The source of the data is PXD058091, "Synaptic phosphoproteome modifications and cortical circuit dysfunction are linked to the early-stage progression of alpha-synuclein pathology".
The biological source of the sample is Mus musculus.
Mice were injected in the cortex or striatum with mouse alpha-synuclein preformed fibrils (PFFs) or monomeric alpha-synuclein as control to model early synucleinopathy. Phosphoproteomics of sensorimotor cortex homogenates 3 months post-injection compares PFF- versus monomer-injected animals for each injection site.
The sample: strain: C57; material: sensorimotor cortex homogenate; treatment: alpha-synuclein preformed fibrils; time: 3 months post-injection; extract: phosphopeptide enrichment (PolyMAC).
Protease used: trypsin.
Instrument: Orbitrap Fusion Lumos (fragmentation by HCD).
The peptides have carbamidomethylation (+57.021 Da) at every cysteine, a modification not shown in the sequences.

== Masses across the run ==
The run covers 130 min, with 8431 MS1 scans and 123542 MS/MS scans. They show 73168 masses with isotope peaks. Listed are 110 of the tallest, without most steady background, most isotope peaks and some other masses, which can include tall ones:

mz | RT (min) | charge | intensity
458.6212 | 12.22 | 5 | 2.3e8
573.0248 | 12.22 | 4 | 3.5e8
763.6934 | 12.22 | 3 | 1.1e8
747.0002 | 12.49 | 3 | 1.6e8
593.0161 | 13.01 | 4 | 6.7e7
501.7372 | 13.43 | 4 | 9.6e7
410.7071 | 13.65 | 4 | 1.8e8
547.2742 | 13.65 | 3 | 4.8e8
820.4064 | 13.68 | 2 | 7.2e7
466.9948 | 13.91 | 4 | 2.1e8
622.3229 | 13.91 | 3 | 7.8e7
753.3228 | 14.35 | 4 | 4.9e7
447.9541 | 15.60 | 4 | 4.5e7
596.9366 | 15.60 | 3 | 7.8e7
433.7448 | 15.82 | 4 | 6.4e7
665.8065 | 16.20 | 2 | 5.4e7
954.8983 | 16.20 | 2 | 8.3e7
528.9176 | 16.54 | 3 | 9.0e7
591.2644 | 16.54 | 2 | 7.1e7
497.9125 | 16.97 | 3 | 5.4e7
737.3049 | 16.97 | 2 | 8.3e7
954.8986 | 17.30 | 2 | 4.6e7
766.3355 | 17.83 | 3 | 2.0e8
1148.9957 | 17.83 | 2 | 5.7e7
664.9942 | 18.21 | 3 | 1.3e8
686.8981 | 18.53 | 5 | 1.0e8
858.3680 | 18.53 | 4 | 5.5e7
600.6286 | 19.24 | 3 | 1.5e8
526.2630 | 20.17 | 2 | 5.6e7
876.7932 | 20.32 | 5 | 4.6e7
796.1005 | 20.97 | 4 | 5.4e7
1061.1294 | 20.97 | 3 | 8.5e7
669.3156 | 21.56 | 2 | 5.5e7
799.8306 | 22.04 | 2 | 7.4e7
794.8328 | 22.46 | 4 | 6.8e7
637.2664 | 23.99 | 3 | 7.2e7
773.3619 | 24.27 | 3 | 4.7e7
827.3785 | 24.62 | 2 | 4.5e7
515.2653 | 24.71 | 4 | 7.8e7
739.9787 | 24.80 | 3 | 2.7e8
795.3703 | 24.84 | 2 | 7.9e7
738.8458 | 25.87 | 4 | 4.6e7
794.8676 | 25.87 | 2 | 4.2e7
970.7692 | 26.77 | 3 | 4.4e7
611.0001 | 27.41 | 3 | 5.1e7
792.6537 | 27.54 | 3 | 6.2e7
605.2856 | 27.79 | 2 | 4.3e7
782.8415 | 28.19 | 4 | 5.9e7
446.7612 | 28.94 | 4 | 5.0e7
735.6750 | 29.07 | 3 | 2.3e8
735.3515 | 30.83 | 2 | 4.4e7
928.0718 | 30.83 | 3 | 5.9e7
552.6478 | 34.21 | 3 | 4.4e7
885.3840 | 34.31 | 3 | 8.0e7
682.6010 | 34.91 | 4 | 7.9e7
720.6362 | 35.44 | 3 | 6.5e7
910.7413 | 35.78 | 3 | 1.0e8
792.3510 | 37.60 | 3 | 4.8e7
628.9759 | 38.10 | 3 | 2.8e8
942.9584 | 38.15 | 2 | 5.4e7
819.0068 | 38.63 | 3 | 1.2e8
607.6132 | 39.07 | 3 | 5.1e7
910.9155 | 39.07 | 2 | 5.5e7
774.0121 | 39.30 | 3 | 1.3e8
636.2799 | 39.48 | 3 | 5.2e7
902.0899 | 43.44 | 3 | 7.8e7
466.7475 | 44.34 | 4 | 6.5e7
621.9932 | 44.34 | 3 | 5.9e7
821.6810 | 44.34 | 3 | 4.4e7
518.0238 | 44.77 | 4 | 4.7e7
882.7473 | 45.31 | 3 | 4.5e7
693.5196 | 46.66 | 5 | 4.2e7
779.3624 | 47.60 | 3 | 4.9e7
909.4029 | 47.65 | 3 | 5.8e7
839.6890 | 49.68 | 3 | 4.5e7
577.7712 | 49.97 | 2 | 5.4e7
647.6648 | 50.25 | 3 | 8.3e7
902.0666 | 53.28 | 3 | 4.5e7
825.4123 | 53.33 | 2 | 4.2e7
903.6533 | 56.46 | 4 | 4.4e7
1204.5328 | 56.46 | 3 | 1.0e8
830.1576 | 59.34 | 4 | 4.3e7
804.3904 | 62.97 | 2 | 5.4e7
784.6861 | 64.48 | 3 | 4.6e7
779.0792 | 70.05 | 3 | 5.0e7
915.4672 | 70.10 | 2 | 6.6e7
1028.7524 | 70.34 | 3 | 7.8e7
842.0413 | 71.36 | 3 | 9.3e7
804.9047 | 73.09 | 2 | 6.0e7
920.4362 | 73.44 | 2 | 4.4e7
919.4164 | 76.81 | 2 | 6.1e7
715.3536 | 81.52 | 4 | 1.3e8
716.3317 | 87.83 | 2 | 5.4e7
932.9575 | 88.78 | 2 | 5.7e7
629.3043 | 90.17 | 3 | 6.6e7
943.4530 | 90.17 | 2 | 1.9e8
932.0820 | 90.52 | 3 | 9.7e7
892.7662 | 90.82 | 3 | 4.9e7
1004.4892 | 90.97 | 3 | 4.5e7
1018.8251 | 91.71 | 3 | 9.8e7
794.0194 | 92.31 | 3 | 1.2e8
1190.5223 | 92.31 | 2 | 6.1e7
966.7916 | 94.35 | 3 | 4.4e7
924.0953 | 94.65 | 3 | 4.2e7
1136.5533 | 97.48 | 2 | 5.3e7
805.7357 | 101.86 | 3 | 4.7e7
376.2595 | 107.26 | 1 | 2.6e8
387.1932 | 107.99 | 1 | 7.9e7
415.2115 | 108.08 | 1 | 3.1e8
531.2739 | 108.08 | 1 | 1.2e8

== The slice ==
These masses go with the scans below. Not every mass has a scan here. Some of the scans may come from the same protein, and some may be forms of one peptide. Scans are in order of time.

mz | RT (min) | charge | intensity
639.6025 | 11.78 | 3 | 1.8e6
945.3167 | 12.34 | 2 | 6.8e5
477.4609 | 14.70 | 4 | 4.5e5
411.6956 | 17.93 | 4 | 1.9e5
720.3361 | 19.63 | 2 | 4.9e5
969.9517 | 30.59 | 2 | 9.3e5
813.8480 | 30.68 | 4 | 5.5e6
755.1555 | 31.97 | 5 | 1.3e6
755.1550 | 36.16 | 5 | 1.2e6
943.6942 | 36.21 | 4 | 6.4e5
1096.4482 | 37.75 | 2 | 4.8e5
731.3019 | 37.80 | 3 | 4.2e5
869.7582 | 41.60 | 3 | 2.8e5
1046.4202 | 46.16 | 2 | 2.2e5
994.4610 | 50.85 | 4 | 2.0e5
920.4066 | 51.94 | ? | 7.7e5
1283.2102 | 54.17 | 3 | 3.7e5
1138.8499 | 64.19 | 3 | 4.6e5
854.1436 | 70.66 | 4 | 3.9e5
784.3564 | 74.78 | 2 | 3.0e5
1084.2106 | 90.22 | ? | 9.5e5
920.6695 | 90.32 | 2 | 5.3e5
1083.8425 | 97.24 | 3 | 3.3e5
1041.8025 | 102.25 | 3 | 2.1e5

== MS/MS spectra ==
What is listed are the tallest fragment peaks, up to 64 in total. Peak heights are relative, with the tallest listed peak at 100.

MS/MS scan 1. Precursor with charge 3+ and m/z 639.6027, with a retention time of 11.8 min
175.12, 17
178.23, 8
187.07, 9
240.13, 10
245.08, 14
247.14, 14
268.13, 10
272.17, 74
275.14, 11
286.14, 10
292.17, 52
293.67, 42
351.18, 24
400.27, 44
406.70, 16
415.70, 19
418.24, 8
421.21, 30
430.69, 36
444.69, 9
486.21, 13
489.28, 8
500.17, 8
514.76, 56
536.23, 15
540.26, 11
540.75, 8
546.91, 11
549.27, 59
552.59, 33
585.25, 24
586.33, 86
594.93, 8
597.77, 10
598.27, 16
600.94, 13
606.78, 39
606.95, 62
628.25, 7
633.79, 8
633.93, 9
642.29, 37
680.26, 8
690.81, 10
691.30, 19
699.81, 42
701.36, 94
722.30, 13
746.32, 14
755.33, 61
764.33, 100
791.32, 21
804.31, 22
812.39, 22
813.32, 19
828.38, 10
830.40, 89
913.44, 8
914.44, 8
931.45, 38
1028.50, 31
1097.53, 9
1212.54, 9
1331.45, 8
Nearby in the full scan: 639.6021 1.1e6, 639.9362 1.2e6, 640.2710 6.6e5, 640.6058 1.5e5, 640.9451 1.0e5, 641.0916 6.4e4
Annotation: 175.12: y1 | 187.07: DA internal | 245.08: ED internal | 272.17: y2 | 275.14: b2-NH3 | 292.17: b2 | 293.67: y5^2 | 351.18: y6^2 | 400.27: y3 | 406.70: y7-H2O^2 | 415.70: y7^2 | 421.21: b3 | 444.69: b8-H3PO4^2 | 514.76: y9^2 | 536.23: b4 | 549.27: y10-H3PO4^2 | 585.25: y15^3 | 586.33: y5 | 606.78: y11-H3PO4^2 | 606.95: p-H3PO4^3 | 633.93: p-NH3^3 | 642.29: y12-H3PO4^2 | 699.81: y13-H3PO4^2 | 701.36: y6 | 722.30: b6 | 764.33: y14-H3PO4^2 | 791.32: b7-H3PO4 | 804.31: y14-H2O^2 | 812.39: y7-H2O | 813.32: y14^2 | 828.38: y15-H3PO4^2 | 830.40: y7 | 913.44: y8-H2O | 914.44: y8-H2O isotope | 931.45: y8 | 1028.50: y9 | 1097.53: y10-H3PO4 | 1212.54: y11-H3PO4 | 1331.45: b11
Candidates:
1) YKEDADS[+79.9663]PTEDGEKPR [very strong, 99%]

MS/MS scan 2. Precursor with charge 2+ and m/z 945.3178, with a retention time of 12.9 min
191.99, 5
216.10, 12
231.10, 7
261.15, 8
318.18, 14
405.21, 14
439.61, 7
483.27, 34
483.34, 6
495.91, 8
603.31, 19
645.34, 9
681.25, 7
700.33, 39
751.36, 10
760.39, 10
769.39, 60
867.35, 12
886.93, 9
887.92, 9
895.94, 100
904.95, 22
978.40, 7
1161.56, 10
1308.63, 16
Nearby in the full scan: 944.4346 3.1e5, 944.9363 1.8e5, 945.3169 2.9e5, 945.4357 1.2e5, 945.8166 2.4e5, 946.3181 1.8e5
Annotation: 216.10: b2 | 261.15: y3 | 318.18: y4 | 405.21: y5 | 603.31: y7 | 769.39: y9-H3PO4 | 867.35: y9 | 978.40: y10-NH3
Candidates:
1) SQS[+79.9663]S[+79.9663]DTEQPS[+79.9663]PTSGGGK [weak, 45%]
2) SQS[+79.9663]SDT[+79.9663]EQPS[+79.9663]PTSGGGK [very weak, 15%]
3) SQSS[+79.9663]DT[+79.9663]EQPS[+79.9663]PTSGGGK [very weak, 15%]
4) S[+79.9663]QSS[+79.9663]DTEQPS[+79.9663]PTSGGGK [very weak, 5%]
5) another sequence or form [very weak, 20%]

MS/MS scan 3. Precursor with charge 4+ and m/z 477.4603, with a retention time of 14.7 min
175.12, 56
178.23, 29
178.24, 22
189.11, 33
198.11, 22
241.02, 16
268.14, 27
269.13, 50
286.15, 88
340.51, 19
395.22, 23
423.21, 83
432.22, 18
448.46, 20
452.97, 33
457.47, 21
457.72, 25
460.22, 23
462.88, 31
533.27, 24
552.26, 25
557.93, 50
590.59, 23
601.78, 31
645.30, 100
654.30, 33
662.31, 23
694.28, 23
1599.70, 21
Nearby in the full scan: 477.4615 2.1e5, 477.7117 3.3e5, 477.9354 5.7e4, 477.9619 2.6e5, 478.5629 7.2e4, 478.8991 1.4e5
Annotation: 175.12: y1 | 268.14: b2-H2O | 269.13: b2-NH3 | 286.15: b2 | 395.22: a3 | 423.21: b3 | 432.22: y3 | 452.97: p-H3PO4^4 | 533.27: y4 | 601.78: y9-H3PO4^2 | 645.30: y10-H3PO4^2 | 662.31: y5 | 694.28: y10^2
Candidates:
1) ERHPSWRS[+79.9663]EETQER [strong, 90%]
2) ERHPS[+79.9663]WRSEETQER [very weak, 10%]

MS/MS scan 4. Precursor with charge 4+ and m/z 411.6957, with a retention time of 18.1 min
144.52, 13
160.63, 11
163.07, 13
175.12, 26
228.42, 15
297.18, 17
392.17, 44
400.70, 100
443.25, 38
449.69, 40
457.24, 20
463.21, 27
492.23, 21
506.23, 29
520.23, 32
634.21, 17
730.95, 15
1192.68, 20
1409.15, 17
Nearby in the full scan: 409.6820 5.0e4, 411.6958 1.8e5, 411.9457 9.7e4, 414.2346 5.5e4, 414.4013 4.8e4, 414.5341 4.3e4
Annotation: 175.12: y1 | 392.17: y3 | 400.70: b8-H3PO4^2 | 449.69: b8^2 | 457.24: b9-H3PO4^2 | 463.21: y4 | 506.23: b9^2 | 520.23: y5
Candidates:
1) RS[+79.9663]HSVHGGLLGAGCR [weak, 45%]
2) RSHS[+79.9663]VHGGLLGAGCR [weak, 40%]

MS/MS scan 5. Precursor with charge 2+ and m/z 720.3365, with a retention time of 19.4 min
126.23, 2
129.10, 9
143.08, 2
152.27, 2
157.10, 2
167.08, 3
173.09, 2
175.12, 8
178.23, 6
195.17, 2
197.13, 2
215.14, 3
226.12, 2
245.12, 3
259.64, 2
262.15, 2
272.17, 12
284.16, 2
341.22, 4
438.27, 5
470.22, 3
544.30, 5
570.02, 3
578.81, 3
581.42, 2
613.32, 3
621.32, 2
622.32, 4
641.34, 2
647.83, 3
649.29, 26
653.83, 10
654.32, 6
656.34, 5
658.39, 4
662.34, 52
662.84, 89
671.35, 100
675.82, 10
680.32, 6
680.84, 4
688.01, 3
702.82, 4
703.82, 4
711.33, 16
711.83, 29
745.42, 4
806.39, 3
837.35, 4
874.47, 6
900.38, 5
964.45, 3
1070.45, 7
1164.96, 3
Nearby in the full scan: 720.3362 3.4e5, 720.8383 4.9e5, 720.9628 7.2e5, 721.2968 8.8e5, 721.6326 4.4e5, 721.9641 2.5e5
Annotation: 175.12: y1 | 245.12: y2-NH3 | 262.15: y2 | 544.30: y10^2 | 578.81: y11-H3PO4^2 | 658.39: y6 | 671.35: p-H3PO4^2 | 711.33: p-H2O^2 | 711.83: p-NH3^2 | 745.42: y7 | 874.47: y8
Candidates:
1) QGS[+79.9663]GRESPSLVSR [very strong, 99%]

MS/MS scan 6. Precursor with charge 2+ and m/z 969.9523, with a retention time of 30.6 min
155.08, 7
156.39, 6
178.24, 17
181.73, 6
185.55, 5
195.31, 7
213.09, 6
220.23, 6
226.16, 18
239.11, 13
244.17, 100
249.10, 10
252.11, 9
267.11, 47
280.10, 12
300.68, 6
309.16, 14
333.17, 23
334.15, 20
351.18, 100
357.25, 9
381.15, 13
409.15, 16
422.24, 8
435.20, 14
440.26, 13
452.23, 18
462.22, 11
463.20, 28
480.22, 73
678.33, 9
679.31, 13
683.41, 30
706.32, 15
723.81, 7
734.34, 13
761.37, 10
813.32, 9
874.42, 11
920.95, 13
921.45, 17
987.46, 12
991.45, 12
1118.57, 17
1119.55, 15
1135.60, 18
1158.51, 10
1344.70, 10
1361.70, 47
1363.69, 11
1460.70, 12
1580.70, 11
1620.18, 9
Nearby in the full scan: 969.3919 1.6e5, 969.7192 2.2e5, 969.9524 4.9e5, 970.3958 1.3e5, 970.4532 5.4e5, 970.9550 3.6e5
Annotation: 155.08: PG internal | 226.16: y2-H2O | 244.17: y2 | 249.10: HE-H2O internal | 252.11: NH internal | 267.11: HE internal | 333.17: b3-H2O | 334.15: b3-NH3 | 351.18: b3 | 357.25: y3 | 381.15: NHE internal | 452.23: y9-H2O^2 | 462.22: b4-H2O | 463.20: b4-NH3 | 480.22: b4 | 683.41: y7 | 706.32: b6 | 921.45: y9 | 1135.60: y13-H3PO4 | 1158.51: b12-H3PO4 | 1361.70: y15-H3PO4
Candidates:
1) VNHEPEPASGAS[+79.9663]PGATIPK [moderate, 65%]
2) VNHEPEPAS[+79.9663]GASPGATIPK [very weak, 20%]

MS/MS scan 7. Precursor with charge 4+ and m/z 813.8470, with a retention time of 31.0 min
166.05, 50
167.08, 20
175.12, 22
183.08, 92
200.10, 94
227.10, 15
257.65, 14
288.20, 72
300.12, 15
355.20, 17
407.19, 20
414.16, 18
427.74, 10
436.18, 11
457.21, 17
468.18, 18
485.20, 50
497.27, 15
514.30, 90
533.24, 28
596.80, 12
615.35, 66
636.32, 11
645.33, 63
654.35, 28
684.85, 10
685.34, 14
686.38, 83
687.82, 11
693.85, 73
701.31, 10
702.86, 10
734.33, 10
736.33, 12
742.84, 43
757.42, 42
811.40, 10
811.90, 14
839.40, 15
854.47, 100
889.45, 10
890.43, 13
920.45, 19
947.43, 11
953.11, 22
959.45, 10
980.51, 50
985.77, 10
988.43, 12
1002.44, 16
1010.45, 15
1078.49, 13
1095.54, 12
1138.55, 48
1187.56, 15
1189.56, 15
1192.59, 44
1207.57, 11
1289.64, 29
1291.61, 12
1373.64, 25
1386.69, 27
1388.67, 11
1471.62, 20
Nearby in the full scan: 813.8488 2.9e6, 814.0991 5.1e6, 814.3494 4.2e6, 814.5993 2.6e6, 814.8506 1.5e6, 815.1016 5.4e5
Annotation: 175.12: y1 | 183.08: b2-NH3 | 200.10: b2 | 227.10: PE internal | 257.65: y4^2 | 288.20: y2 | 300.12: PSD internal | 355.20: PEK internal | 407.19: PPPD internal | 414.16: PSDN internal | 427.74: y8^2 | 485.20: PSDNA internal | 497.27: y4-NH3 | 514.30: y4 | 596.80: y12-H3PO4^2 | 615.35: y5 | 645.33: y13-H3PO4^2 | 686.38: y6 | 693.85: y14-H3PO4^2 | 734.33: y14-NH3^2 | 742.84: y14^2 | 757.42: y7 | 854.47: y8 | 980.51: y10-H3PO4 | 1078.49: y10 | 1095.54: y11-H3PO4 | 1192.59: y12-H3PO4 | 1386.69: y14-H3PO4
Candidates:
1) AQPSDNAPEKGNKS[+79.9663]PS[+79.9663]PPPDGS[+79.9663]PAATPEIR [weak, 60%]
2) AQPS[+79.9663]DNAPEKGNKS[+79.9663]PSPPPDGS[+79.9663]PAATPEIR [very weak, 10%]
3) AQPS[+79.9663]DNAPEKGNKSPS[+79.9663]PPPDGS[+79.9663]PAATPEIR [very weak, 10%]
4) another sequence or form [very weak, 20%]

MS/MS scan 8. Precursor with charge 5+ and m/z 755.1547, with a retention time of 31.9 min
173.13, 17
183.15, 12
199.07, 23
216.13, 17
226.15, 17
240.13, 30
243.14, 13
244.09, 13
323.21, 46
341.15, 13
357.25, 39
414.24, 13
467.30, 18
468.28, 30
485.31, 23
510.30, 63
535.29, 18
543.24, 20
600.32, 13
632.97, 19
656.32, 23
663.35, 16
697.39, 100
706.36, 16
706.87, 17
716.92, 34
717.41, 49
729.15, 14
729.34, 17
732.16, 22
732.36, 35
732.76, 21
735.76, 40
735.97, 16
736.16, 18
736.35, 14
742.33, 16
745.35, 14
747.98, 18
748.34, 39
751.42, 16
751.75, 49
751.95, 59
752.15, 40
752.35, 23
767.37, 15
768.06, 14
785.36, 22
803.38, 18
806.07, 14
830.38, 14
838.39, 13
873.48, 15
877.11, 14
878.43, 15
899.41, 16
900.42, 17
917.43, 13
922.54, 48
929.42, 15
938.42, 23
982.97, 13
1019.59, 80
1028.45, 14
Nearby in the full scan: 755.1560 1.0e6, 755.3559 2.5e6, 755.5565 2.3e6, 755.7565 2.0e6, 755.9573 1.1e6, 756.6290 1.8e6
Annotation: 199.07: b2-H2O | 216.13: KS internal | 226.15: KP internal | 243.14: NK internal | 244.09: EN internal | 323.21: KPP internal | 341.15: PDQ internal | 357.25: y3 | 414.24: PTSK internal | 467.30: y4-H2O | 468.28: y4-NH3 | 485.31: y4 | 510.30: y9^2 | 535.29: PPKPD internal | 543.24: b5-H2O | 632.97: y16^3 | 656.32: b6-H2O | 663.35: PPKPDQ internal | 697.39: y6 | 716.92: y13^2 | 717.41: y13^2 isotope | 729.34: y31^5 | 751.42: y14-H3PO4^2 | 751.75: p-NH3^5 | 751.95: p-NH3^5 isotope | 752.15: p-NH3^5 2nd isotope | 752.35: p-NH3^5 3rd isotope | 785.36: b7-H2O | 803.38: b7 | 899.41: b8-H2O | 900.42: b8-H2O isotope | 917.43: b8 | 922.54: y8 | 929.42: b16-H2O^2 | 938.42: b16^2 | 1019.59: y9 | 1028.45: b9-H2O
Candidates:
1) ESEKSLENETLNKEEDCHS[+79.9663]PTSKPPKPDQPLK [moderate, 75%]
2) ESEKSLENET[+79.9663]LNKEEDCHSPTSKPPKPDQPLK [very weak, 10%]
3) another sequence or form [very weak, 15%]

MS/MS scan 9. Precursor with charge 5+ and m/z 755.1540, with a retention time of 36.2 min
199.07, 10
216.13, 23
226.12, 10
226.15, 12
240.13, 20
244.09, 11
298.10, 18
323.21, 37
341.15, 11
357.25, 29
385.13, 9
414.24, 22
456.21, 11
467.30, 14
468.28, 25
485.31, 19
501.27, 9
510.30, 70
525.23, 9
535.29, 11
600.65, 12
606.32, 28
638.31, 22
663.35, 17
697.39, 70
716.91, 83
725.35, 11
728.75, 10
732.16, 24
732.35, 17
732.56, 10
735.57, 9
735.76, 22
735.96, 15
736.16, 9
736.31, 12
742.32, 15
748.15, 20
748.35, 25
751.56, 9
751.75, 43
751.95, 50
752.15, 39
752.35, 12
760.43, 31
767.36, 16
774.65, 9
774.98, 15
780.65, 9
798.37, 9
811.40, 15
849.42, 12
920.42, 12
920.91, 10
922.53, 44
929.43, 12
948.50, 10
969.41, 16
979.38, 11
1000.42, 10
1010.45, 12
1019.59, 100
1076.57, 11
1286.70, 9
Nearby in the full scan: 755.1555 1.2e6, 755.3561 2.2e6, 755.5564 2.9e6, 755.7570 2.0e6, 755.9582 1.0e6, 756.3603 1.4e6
Annotation: 199.07: b2-H2O | 216.13: SK internal | 226.12: QP internal | 226.15: KP internal | 244.09: EN internal | 298.10: CH internal | 323.21: KPP internal | 341.15: PDQ internal | 357.25: y3 | 385.13: CHS internal | 414.24: PTSK internal | 456.21: b4-H2O | 467.30: y4-H2O | 468.28: y4-NH3 | 485.31: y4 | 510.30: y9^2 | 535.29: PPKPD internal | 606.32: y16^3 | 663.35: PPKPDQ internal | 697.39: y6 | 716.91: y13^2 | 735.57: p-H3PO4^5 | 735.76: p-H3PO4^5 isotope | 735.96: p-H3PO4^5 2nd isotope | 736.16: p-H3PO4^5 3rd isotope | 751.56: p-H2O^5 | 751.75: p-NH3^5 | 751.95: p-NH3^5 isotope | 752.15: p-NH3^5 2nd isotope | 752.35: p-NH3^5 3rd isotope | 760.43: y14^2 | 780.65: b19^3 | 811.40: y21^3 | 922.53: y8 | 929.43: b16-H3PO4^2 | 969.41: b16-H2O^2 | 979.38: b8-H2O | 1019.59: y9
Candidates:
1) ESEKS[+79.9663]LENETLNKEEDCHSPTSKPPKPDQPLK [weak, 45%]
2) ES[+79.9663]EKSLENETLNKEEDCHSPTSKPPKPDQPLK [weak, 40%]
3) another sequence or form [very weak, 15%]

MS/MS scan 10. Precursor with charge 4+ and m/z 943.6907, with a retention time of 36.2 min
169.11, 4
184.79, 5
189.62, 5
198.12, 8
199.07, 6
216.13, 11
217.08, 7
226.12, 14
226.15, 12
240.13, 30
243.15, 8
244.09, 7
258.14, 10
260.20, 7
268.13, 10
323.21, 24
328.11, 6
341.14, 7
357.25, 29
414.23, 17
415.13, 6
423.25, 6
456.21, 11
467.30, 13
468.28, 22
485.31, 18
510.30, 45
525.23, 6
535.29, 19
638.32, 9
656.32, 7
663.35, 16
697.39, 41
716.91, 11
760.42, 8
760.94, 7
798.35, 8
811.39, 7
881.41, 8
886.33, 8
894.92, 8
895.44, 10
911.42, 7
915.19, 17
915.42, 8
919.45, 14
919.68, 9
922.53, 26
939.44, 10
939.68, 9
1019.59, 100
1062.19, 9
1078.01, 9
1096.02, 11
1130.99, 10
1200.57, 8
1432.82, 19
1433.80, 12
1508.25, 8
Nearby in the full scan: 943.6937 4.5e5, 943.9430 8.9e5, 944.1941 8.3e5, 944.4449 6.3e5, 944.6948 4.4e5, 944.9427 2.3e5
Annotation: 198.12: QP-CO internal | 199.07: b2-H2O | 216.13: SK internal | 217.08: b2 | 226.12: QP internal | 226.15: KP internal | 240.13: EK-H2O internal | 243.15: NK internal | 244.09: EN internal | 258.14: EK internal | 260.20: y2 | 323.21: KPP internal | 328.11: b3-H2O | 341.14: PDQ internal | 357.25: y3 | 414.23: PTSK internal | 456.21: b4-H2O | 467.30: y4-H2O | 468.28: y4-NH3 | 485.31: y4 | 510.30: y9^2 | 535.29: PPKPD internal | 656.32: b6-H3PO4 | 663.35: PPKPDQ internal | 697.39: y6 | 716.91: y13^2 | 760.42: y14^2 | 811.39: y21^3 | 922.53: y8 | 939.44: p-NH3^4 | 939.68: p-NH3^4 isotope | 1019.59: y9 | 1432.82: y13
Candidates:
1) ESEKS[+79.9663]LENETLNKEEDCHSPTSKPPKPDQPLK [very weak, 35%]
2) ESEKSLENETLNKEEDCHS[+79.9663]PTSKPPKPDQPLK [very weak, 25%]
3) ESEKSLENET[+79.9663]LNKEEDCHSPTSKPPKPDQPLK [very weak, 20%]
4) ES[+79.9663]EKSLENETLNKEEDCHSPTSKPPKPDQPLK [very weak, 15%]

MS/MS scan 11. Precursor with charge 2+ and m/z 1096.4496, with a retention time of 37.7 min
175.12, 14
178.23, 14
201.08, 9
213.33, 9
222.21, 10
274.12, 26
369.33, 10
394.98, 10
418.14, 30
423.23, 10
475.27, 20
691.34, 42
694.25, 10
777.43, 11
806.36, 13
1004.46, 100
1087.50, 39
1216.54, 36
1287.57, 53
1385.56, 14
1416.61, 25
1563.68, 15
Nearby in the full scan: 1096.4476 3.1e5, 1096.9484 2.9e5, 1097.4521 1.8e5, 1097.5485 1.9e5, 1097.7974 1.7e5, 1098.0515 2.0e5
Annotation: 175.12: y1 | 274.12: b2 | 418.14: CEQ internal | 475.27: y4 | 691.34: y6 | 806.36: y7 | 1004.46: y9 | 1087.50: y10-H3PO4 | 1216.54: y11-H3PO4 | 1287.57: y12-H3PO4 | 1385.56: y12 | 1416.61: y13-H3PO4
Candidates:
1) ICEQFEAET[+79.9663]PTDSEATQR [very strong, 99%]

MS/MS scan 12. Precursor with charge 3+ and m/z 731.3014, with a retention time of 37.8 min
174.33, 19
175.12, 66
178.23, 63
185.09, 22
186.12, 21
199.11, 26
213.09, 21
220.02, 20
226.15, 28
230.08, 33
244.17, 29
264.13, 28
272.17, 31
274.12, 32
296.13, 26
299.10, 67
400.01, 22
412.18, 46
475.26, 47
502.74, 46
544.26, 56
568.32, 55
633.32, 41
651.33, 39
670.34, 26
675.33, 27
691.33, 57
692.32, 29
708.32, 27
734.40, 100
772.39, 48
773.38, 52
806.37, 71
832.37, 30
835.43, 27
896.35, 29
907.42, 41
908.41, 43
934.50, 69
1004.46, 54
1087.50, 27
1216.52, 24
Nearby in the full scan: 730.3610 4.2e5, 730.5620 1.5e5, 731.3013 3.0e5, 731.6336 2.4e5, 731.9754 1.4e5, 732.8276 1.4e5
The same neutral mass as scan 11, at another charge and at about the same time. Shared peaks include scan 11's b2, y1, y4, y6, y7 and y9.
Annotation: 175.12: y1 | 274.12: b2 | 475.26: y4 | 502.74: y9^2 | 544.26: y10-H3PO4^2 | 691.33: y6 | 806.37: y7 | 907.42: y8 | 908.41: y8 isotope | 1004.46: y9 | 1087.50: y10-H3PO4
Candidates:
1) ICEQFEAET[+79.9663]PTDSEATQR [very strong, 99%]

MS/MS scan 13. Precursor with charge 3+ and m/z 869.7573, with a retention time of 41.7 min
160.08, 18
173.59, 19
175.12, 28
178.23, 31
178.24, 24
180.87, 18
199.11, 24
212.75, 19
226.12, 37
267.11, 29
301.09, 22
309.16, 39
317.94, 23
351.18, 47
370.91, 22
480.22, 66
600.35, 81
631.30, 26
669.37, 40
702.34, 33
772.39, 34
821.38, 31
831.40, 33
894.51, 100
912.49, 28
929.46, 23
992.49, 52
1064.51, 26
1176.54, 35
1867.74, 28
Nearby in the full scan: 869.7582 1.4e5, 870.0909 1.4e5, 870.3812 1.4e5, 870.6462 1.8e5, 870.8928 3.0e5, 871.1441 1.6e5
Annotation: 175.12: y1 | 226.12: PGA internal | 267.11: HE internal | 351.18: b3 | 480.22: b4 | 600.35: y5 | 669.37: y6-H3PO4 | 894.51: y8-H3PO4 | 992.49: y8 | 1064.51: y21^2 | 1176.54: b12
Candidates:
1) VNHEPEPASGASPGATIPKS[+79.9663]PSQLR [strong, 90%]

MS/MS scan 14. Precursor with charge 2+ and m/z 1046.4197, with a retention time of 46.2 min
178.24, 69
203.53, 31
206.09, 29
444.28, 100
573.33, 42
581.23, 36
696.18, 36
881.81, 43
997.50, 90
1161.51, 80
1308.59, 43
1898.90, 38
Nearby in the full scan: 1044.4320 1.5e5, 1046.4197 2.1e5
Annotation: 444.28: y4 | 573.33: y5 | 1161.51: y11 | 1308.59: y12
Candidates:
1) ESSS[+79.9663]PESFGTEEGDEPSLK [weak, 40%]
2) ESS[+79.9663]SPESFGTEEGDEPSLK [very weak, 10%]
3) ES[+79.9663]SSPESFGTEEGDEPSLK [very weak, 5%]
4) another sequence or form [weak, 45%]

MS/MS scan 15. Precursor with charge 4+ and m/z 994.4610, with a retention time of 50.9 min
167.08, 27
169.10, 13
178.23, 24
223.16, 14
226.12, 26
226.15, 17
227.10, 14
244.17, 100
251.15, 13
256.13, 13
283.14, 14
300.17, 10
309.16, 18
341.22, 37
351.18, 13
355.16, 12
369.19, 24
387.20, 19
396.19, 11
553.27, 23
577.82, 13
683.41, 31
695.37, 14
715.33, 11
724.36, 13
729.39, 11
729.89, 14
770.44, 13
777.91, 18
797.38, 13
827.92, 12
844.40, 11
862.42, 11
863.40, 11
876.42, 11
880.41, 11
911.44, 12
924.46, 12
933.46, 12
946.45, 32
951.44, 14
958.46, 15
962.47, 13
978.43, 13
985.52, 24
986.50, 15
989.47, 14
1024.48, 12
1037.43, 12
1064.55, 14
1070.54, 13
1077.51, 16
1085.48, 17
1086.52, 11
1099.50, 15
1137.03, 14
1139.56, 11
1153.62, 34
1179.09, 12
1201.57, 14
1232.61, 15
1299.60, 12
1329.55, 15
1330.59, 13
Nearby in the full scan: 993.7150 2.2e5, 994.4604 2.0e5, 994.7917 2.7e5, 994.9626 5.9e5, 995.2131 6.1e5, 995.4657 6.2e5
Annotation: 226.12: PGA internal | 226.15: y2-H2O | 244.17: y2 | 256.13: PAS internal | 283.14: b3-NH3 | 300.17: b3 | 351.18: VNH internal | 369.19: b4-H2O | 387.20: b4 | 553.27: b6-H3PO4 | 683.41: y7 | 770.44: y8 | 985.52: y11 | 1064.55: y21^2 | 1099.50: b21-H2O^2 | 1153.62: y13
Candidates:
1) GNKSPS[+79.9663]PPPDGS[+79.9663]PAATPEIRVNHEPEPASGASPGATIPK [very weak, 20%]
2) GNKSPS[+79.9663]PPPDGSPAAT[+79.9663]PEIRVNHEPEPASGASPGATIPK [very weak, 15%]
3) GNKSPSPPPDGS[+79.9663]PAAT[+79.9663]PEIRVNHEPEPASGASPGATIPK [very weak, 10%]
4) GNKS[+79.9663]PSPPPDGS[+79.9663]PAATPEIRVNHEPEPASGASPGATIPK [very weak, 10%]
5) another sequence or form [weak, 45%]

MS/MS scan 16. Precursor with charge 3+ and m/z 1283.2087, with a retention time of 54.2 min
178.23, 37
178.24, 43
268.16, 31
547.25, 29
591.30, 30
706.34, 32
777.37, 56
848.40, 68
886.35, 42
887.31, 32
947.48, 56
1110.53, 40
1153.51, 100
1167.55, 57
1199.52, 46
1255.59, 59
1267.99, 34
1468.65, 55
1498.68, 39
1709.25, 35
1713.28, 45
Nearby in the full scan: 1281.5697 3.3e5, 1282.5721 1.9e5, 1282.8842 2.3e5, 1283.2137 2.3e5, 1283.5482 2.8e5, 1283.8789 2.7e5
Annotation: 268.16: PAV internal | 547.25: y10-NH3^2 | 591.30: y5 | 706.34: y6 | 777.37: y7 | 848.40: y8 | 947.48: y9 | 1110.53: y10 | 1167.55: y11 | 1199.52: b11 | 1468.65: b14
Candidates:
1) LSDPAVCGDRQPGDPSNTS[+79.9663]AEDGADSGYVAADDTLSR isolated at M+1 [very weak, 15%]
2) LSDPAVCGDRQPGDPS[+79.9663]NTSAEDGADSGYVAADDTLSR isolated at M+1 [very weak, 15%]
3) LSDPAVCGDRQPGDPSNTSAEDGADS[+79.9663]GYVAADDTLSR isolated at M+1 [very weak, 15%]
4) LSDPAVCGDRQPGDPSNT[+79.9663]SAEDGADSGYVAADDTLSR isolated at M+1 [very weak, 10%]
5) another sequence or form [weak, 45%]

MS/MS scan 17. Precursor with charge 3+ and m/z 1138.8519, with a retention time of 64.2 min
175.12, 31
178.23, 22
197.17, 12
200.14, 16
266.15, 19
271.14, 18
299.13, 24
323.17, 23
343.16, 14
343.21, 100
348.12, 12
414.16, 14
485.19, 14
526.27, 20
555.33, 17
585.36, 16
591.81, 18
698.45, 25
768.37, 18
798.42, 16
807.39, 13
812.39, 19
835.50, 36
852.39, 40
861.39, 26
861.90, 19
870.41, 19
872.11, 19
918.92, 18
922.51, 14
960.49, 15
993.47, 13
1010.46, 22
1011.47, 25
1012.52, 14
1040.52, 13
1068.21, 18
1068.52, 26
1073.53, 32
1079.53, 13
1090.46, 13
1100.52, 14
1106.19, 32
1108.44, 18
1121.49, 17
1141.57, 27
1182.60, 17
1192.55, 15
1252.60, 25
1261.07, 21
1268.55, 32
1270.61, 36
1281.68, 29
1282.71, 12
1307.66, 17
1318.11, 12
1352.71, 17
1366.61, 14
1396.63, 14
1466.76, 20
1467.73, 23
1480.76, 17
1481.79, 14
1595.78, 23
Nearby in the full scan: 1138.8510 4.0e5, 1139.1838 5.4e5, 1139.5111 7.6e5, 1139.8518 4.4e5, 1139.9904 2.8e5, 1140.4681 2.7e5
Annotation: 175.12: y1 | 343.16: N[+0.9840]GVA internal | 343.21: y3 | 348.12: SME internal | 526.27: y6-H3PO4 | 585.36: b5 | 591.81: b10^2 | 698.45: b6 | 798.42: b14^2 | 835.50: b7 | 861.39: y18-H3PO4^2 | 870.41: y10-H3PO4 | 1040.52: b19^2 | 1106.19: p-H3PO4^3 | 1108.44: y12-H3PO4 | 1182.60: b10 | 1252.60: b23^2 | 1281.68: b11 | 1352.71: b12 | 1366.61: y27-H3PO4^2 | 1480.76: b13 | 1595.78: b14
Candidates:
1) KLETLLHSMEVAQN[+0.9840]GVAKEEGT[+79.9663]GESAGGS[+79.9663]PAR [moderate, 80%]
2) KLETLLHSMEVAQNGVAKEEGT[+79.9663]GESAGGS[+79.9663]PAR isolated at M+1 [very weak, 5%]
3) another sequence or form [very weak, 15%]

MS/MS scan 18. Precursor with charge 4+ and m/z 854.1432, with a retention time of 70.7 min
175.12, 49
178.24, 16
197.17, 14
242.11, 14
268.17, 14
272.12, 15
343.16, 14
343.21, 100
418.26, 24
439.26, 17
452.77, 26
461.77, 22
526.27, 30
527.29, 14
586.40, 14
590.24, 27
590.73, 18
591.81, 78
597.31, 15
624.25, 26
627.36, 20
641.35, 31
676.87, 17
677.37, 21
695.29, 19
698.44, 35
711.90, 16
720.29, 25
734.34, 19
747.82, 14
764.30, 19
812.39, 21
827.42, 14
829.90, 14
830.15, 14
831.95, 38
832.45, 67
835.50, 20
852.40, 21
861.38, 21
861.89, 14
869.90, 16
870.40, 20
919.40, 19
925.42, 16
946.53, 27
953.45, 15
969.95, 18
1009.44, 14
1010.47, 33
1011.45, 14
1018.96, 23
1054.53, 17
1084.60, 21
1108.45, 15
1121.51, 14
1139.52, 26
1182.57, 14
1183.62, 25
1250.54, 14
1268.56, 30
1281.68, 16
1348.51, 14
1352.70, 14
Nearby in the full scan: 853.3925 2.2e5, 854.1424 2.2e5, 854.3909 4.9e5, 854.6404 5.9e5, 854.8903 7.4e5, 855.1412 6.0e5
Annotation: 175.12: y1 | 343.21: y3 | 418.26: b7^2 | 452.77: b8-H2O^2 | 461.77: b8^2 | 526.27: y6-H3PO4 | 527.29: b9^2 | 591.81: b10^2 | 597.31: y7-H3PO4 | 624.25: y6 | 641.35: b11^2 | 676.87: b12^2 | 677.37: b12^2 isotope | 695.29: y7 | 698.44: b6 | 747.82: y15-H3PO4^2 | 764.30: y8-H3PO4 | 835.50: b7 | 861.38: y18-H3PO4^2 | 1108.45: y12-H3PO4 | 1183.62: b22^2 | 1281.68: b11 | 1352.70: b12
Candidates:
1) KLETLLHSMEVAQNGVAKEEGTGES[+79.9663]AGGS[+79.9663]PAR [moderate, 75%]
2) KLETLLHSMEVAQNGVAKEEGT[+79.9663]GESAGGS[+79.9663]PAR [very weak, 20%]

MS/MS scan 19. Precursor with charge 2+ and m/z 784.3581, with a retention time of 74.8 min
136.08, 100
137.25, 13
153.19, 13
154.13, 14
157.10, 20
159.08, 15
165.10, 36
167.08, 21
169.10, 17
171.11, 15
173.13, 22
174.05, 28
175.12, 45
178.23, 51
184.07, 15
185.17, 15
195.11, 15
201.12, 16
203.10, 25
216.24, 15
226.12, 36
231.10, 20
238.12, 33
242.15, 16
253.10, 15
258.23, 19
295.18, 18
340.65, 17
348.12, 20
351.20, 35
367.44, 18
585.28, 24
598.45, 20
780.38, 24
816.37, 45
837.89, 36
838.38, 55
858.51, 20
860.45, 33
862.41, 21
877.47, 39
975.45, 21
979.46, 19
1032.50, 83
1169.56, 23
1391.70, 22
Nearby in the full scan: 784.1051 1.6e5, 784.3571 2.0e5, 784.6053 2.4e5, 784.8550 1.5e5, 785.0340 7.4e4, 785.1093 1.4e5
Annotation: -
Candidates: unassigned

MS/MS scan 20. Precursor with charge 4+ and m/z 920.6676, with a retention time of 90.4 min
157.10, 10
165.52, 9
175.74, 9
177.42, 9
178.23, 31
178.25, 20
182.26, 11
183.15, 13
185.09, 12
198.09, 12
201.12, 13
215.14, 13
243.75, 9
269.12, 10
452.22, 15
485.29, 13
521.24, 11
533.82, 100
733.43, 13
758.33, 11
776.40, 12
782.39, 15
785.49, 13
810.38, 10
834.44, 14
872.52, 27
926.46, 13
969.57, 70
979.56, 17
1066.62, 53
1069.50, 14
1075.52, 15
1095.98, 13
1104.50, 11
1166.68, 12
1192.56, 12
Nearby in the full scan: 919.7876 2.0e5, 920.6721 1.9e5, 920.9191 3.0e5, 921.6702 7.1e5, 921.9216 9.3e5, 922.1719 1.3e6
Annotation: 157.10: a2 | 185.09: b2 | 485.29: y9^2 | 533.82: y10^2 | 785.49: y7 | 872.52: y8 | 969.57: y9 | 1066.62: y10
Candidates:
1) SPS[+79.9663]FPIHEEDEEKLS[+79.9663]EDSDAPLPPSGVELVLR isolated at M+1 [very weak, 15%]
2) SPS[+79.9663]FPIHEEDEEKLSEDS[+79.9663]DAPLPPSGVELVLR isolated at M+1 [very weak, 15%]
3) SPSFPIHEEDEEKLS[+79.9663]EDS[+79.9663]DAPLPPSGVELVLR isolated at M+1 [very weak, 10%]
4) S[+79.9663]PSFPIHEEDEEKLS[+79.9663]EDSDAPLPPSGVELVLR isolated at M+1 [very weak, 5%]
5) another sequence or form [weak, 55%]

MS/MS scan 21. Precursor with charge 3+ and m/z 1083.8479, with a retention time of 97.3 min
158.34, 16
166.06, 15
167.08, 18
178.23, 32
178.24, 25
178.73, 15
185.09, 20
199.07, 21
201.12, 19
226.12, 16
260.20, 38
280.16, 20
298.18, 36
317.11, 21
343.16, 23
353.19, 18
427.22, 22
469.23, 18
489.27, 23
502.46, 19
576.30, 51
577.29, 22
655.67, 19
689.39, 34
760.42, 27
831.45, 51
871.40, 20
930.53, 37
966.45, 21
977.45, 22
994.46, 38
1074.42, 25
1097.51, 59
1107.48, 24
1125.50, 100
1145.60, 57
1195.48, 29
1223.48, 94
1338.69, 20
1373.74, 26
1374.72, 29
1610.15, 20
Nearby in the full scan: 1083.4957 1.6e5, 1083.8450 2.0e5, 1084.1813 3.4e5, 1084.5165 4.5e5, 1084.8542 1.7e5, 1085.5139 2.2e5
Annotation: 167.08: PS-H2O internal | 185.09: PS internal | 201.12: SL internal | 260.20: y2 | 280.16: PSL-H2O internal | 298.18: PSL internal | 343.16: NLD internal | 489.27: y4 | 576.30: y5 | 689.39: y6 | 760.42: y7 | 831.45: y8 | 930.53: y9 | 994.46: b10-H3PO4 | 1074.42: b10-H2O | 1125.50: b11-H3PO4 | 1145.60: y11 | 1195.48: a11 | 1223.48: b11 | 1373.74: y13
Candidates:
1) RSYSSSSGS[+79.9663]LMPSLENLDLSQVAAISNDLK [very weak, 20%]
2) RSYSSSS[+79.9663]GSLMPSLENLDLSQVAAISNDLK [very weak, 15%]
3) RSYSSS[+79.9663]SGSLMPSLENLDLSQVAAISNDLK [very weak, 15%]
4) RSYSS[+79.9663]SSGSLMPSLENLDLSQVAAISNDLK [very weak, 15%]
5) another sequence or form [very weak, 35%]

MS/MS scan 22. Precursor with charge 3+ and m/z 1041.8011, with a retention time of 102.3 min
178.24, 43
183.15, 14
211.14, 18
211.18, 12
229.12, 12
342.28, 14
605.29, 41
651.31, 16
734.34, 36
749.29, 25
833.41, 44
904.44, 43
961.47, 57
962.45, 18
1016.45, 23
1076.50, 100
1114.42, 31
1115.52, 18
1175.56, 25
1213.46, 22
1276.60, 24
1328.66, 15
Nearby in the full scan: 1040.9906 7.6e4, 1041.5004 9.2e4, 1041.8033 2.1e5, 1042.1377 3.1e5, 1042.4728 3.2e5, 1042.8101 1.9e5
Annotation: 183.15: LP-CO internal | 211.14: LP internal | 229.12: VE internal | 605.29: y7 | 734.34: y8 | 749.29: b7-H3PO4 | 833.41: y9 | 904.44: y10 | 961.47: y11 | 1016.45: b10-H3PO4 | 1076.50: y12 | 1114.42: b10 | 1115.52: b11-H3PO4 | 1175.56: y13 | 1276.60: y14
Candidates:
1) S[+79.9663]PS[+79.9663]QSSLPAVVVETFSATVN[+0.9840]GAVEGSAGTGR [strong, 90%]

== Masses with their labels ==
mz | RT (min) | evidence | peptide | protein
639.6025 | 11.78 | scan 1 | YKEDADS[+79.9663]PTEDGEKPR | Mgrn1
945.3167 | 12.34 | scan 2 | SQS[+79.9663]S[+79.9663]DTEQPS[+79.9663]PTSGGGK (only a guess) | Eif4b, if the peptide is right
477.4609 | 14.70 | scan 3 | ERHPSWRS[+79.9663]EETQER (site uncertain) | Eif4b
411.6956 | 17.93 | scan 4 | RS[+79.9663]HSVHGGLLGAGCR (site uncertain) | Lrfn4
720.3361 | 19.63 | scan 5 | QGS[+79.9663]GRESPSLVSR | Atxn2l
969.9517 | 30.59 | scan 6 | VNHEPEPASGAS[+79.9663]PGATIPK (site uncertain) | Bin1
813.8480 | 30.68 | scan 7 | AQPSDNAPEKGNKS[+79.9663]PS[+79.9663]PPPDGS[+79.9663]PAATPEIR (site uncertain) | Bin1
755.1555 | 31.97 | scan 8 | ESEKSLENETLNKEEDCHS[+79.9663]PTSKPPKPDQPLK (site uncertain) | Eif4b
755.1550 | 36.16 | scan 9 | ESEKS[+79.9663]LENETLNKEEDCHSPTSKPPKPDQPLK (site uncertain) | Eif4b
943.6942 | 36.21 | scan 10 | ESEKS[+79.9663]LENETLNKEEDCHSPTSKPPKPDQPLK (site uncertain) | Eif4b
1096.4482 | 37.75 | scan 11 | ICEQFEAET[+79.9663]PTDSEATQR | Pex19
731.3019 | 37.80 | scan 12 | ICEQFEAET[+79.9663]PTDSEATQR | Pex19
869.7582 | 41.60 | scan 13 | VNHEPEPASGASPGATIPKS[+79.9663]PSQLR | Bin1
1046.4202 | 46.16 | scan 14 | ESSS[+79.9663]PESFGTEEGDEPSLK (only a guess) | Mgrn1, if the peptide is right
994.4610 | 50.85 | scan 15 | GNKSPS[+79.9663]PPPDGS[+79.9663]PAATPEIRVNHEPEPASGASPGATIPK (only a guess) | Bin1, if the peptide is right
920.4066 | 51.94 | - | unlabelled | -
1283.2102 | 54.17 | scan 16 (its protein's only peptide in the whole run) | LSDPAVCGDRQPGDPSNTS[+79.9663]AEDGADSGYVAADDTLSR isolated at M+1 (only a guess) | Snph, if the peptide is right (rests on one peptide)
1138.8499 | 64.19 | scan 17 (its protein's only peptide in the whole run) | KLETLLHSMEVAQN[+0.9840]GVAKEEGT[+79.9663]GESAGGS[+79.9663]PAR (uncertain) | Snph (rests on one peptide)
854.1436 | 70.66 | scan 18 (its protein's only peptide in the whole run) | KLETLLHSMEVAQNGVAKEEGTGES[+79.9663]AGGS[+79.9663]PAR (site uncertain) | Snph (rests on one peptide)
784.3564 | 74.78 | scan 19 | unlabelled | -
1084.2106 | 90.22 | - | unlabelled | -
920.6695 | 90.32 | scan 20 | SPS[+79.9663]FPIHEEDEEKLS[+79.9663]EDSDAPLPPSGVELVLR isolated at M+1 (only a guess) | Mgrn1, if the peptide is right
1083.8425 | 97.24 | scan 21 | RSYSSSSGS[+79.9663]LMPSLENLDLSQVAAISNDLK (only a guess) | Nefl, if the peptide is right
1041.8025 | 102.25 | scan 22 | S[+79.9663]PS[+79.9663]QSSLPAVVVETFSATVN[+0.9840]GAVEGSAGTGR | a variant or close relative of Bin1

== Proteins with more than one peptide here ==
- Scans 3, 8, 9 and 10: 2 peptides of Eukaryotic translation initiation factor 4B (Eif4b, Q8BGD9). These scans cover residues 402-415 and 441-472 of its 611 residues. Scan 2 may belong here too.
- Scans 6, 7, 13 and 22: 4 peptides of Myc box-dependent-interacting protein 1 (Bin1, O08539) or of its close relatives. Scan 15 may belong here too.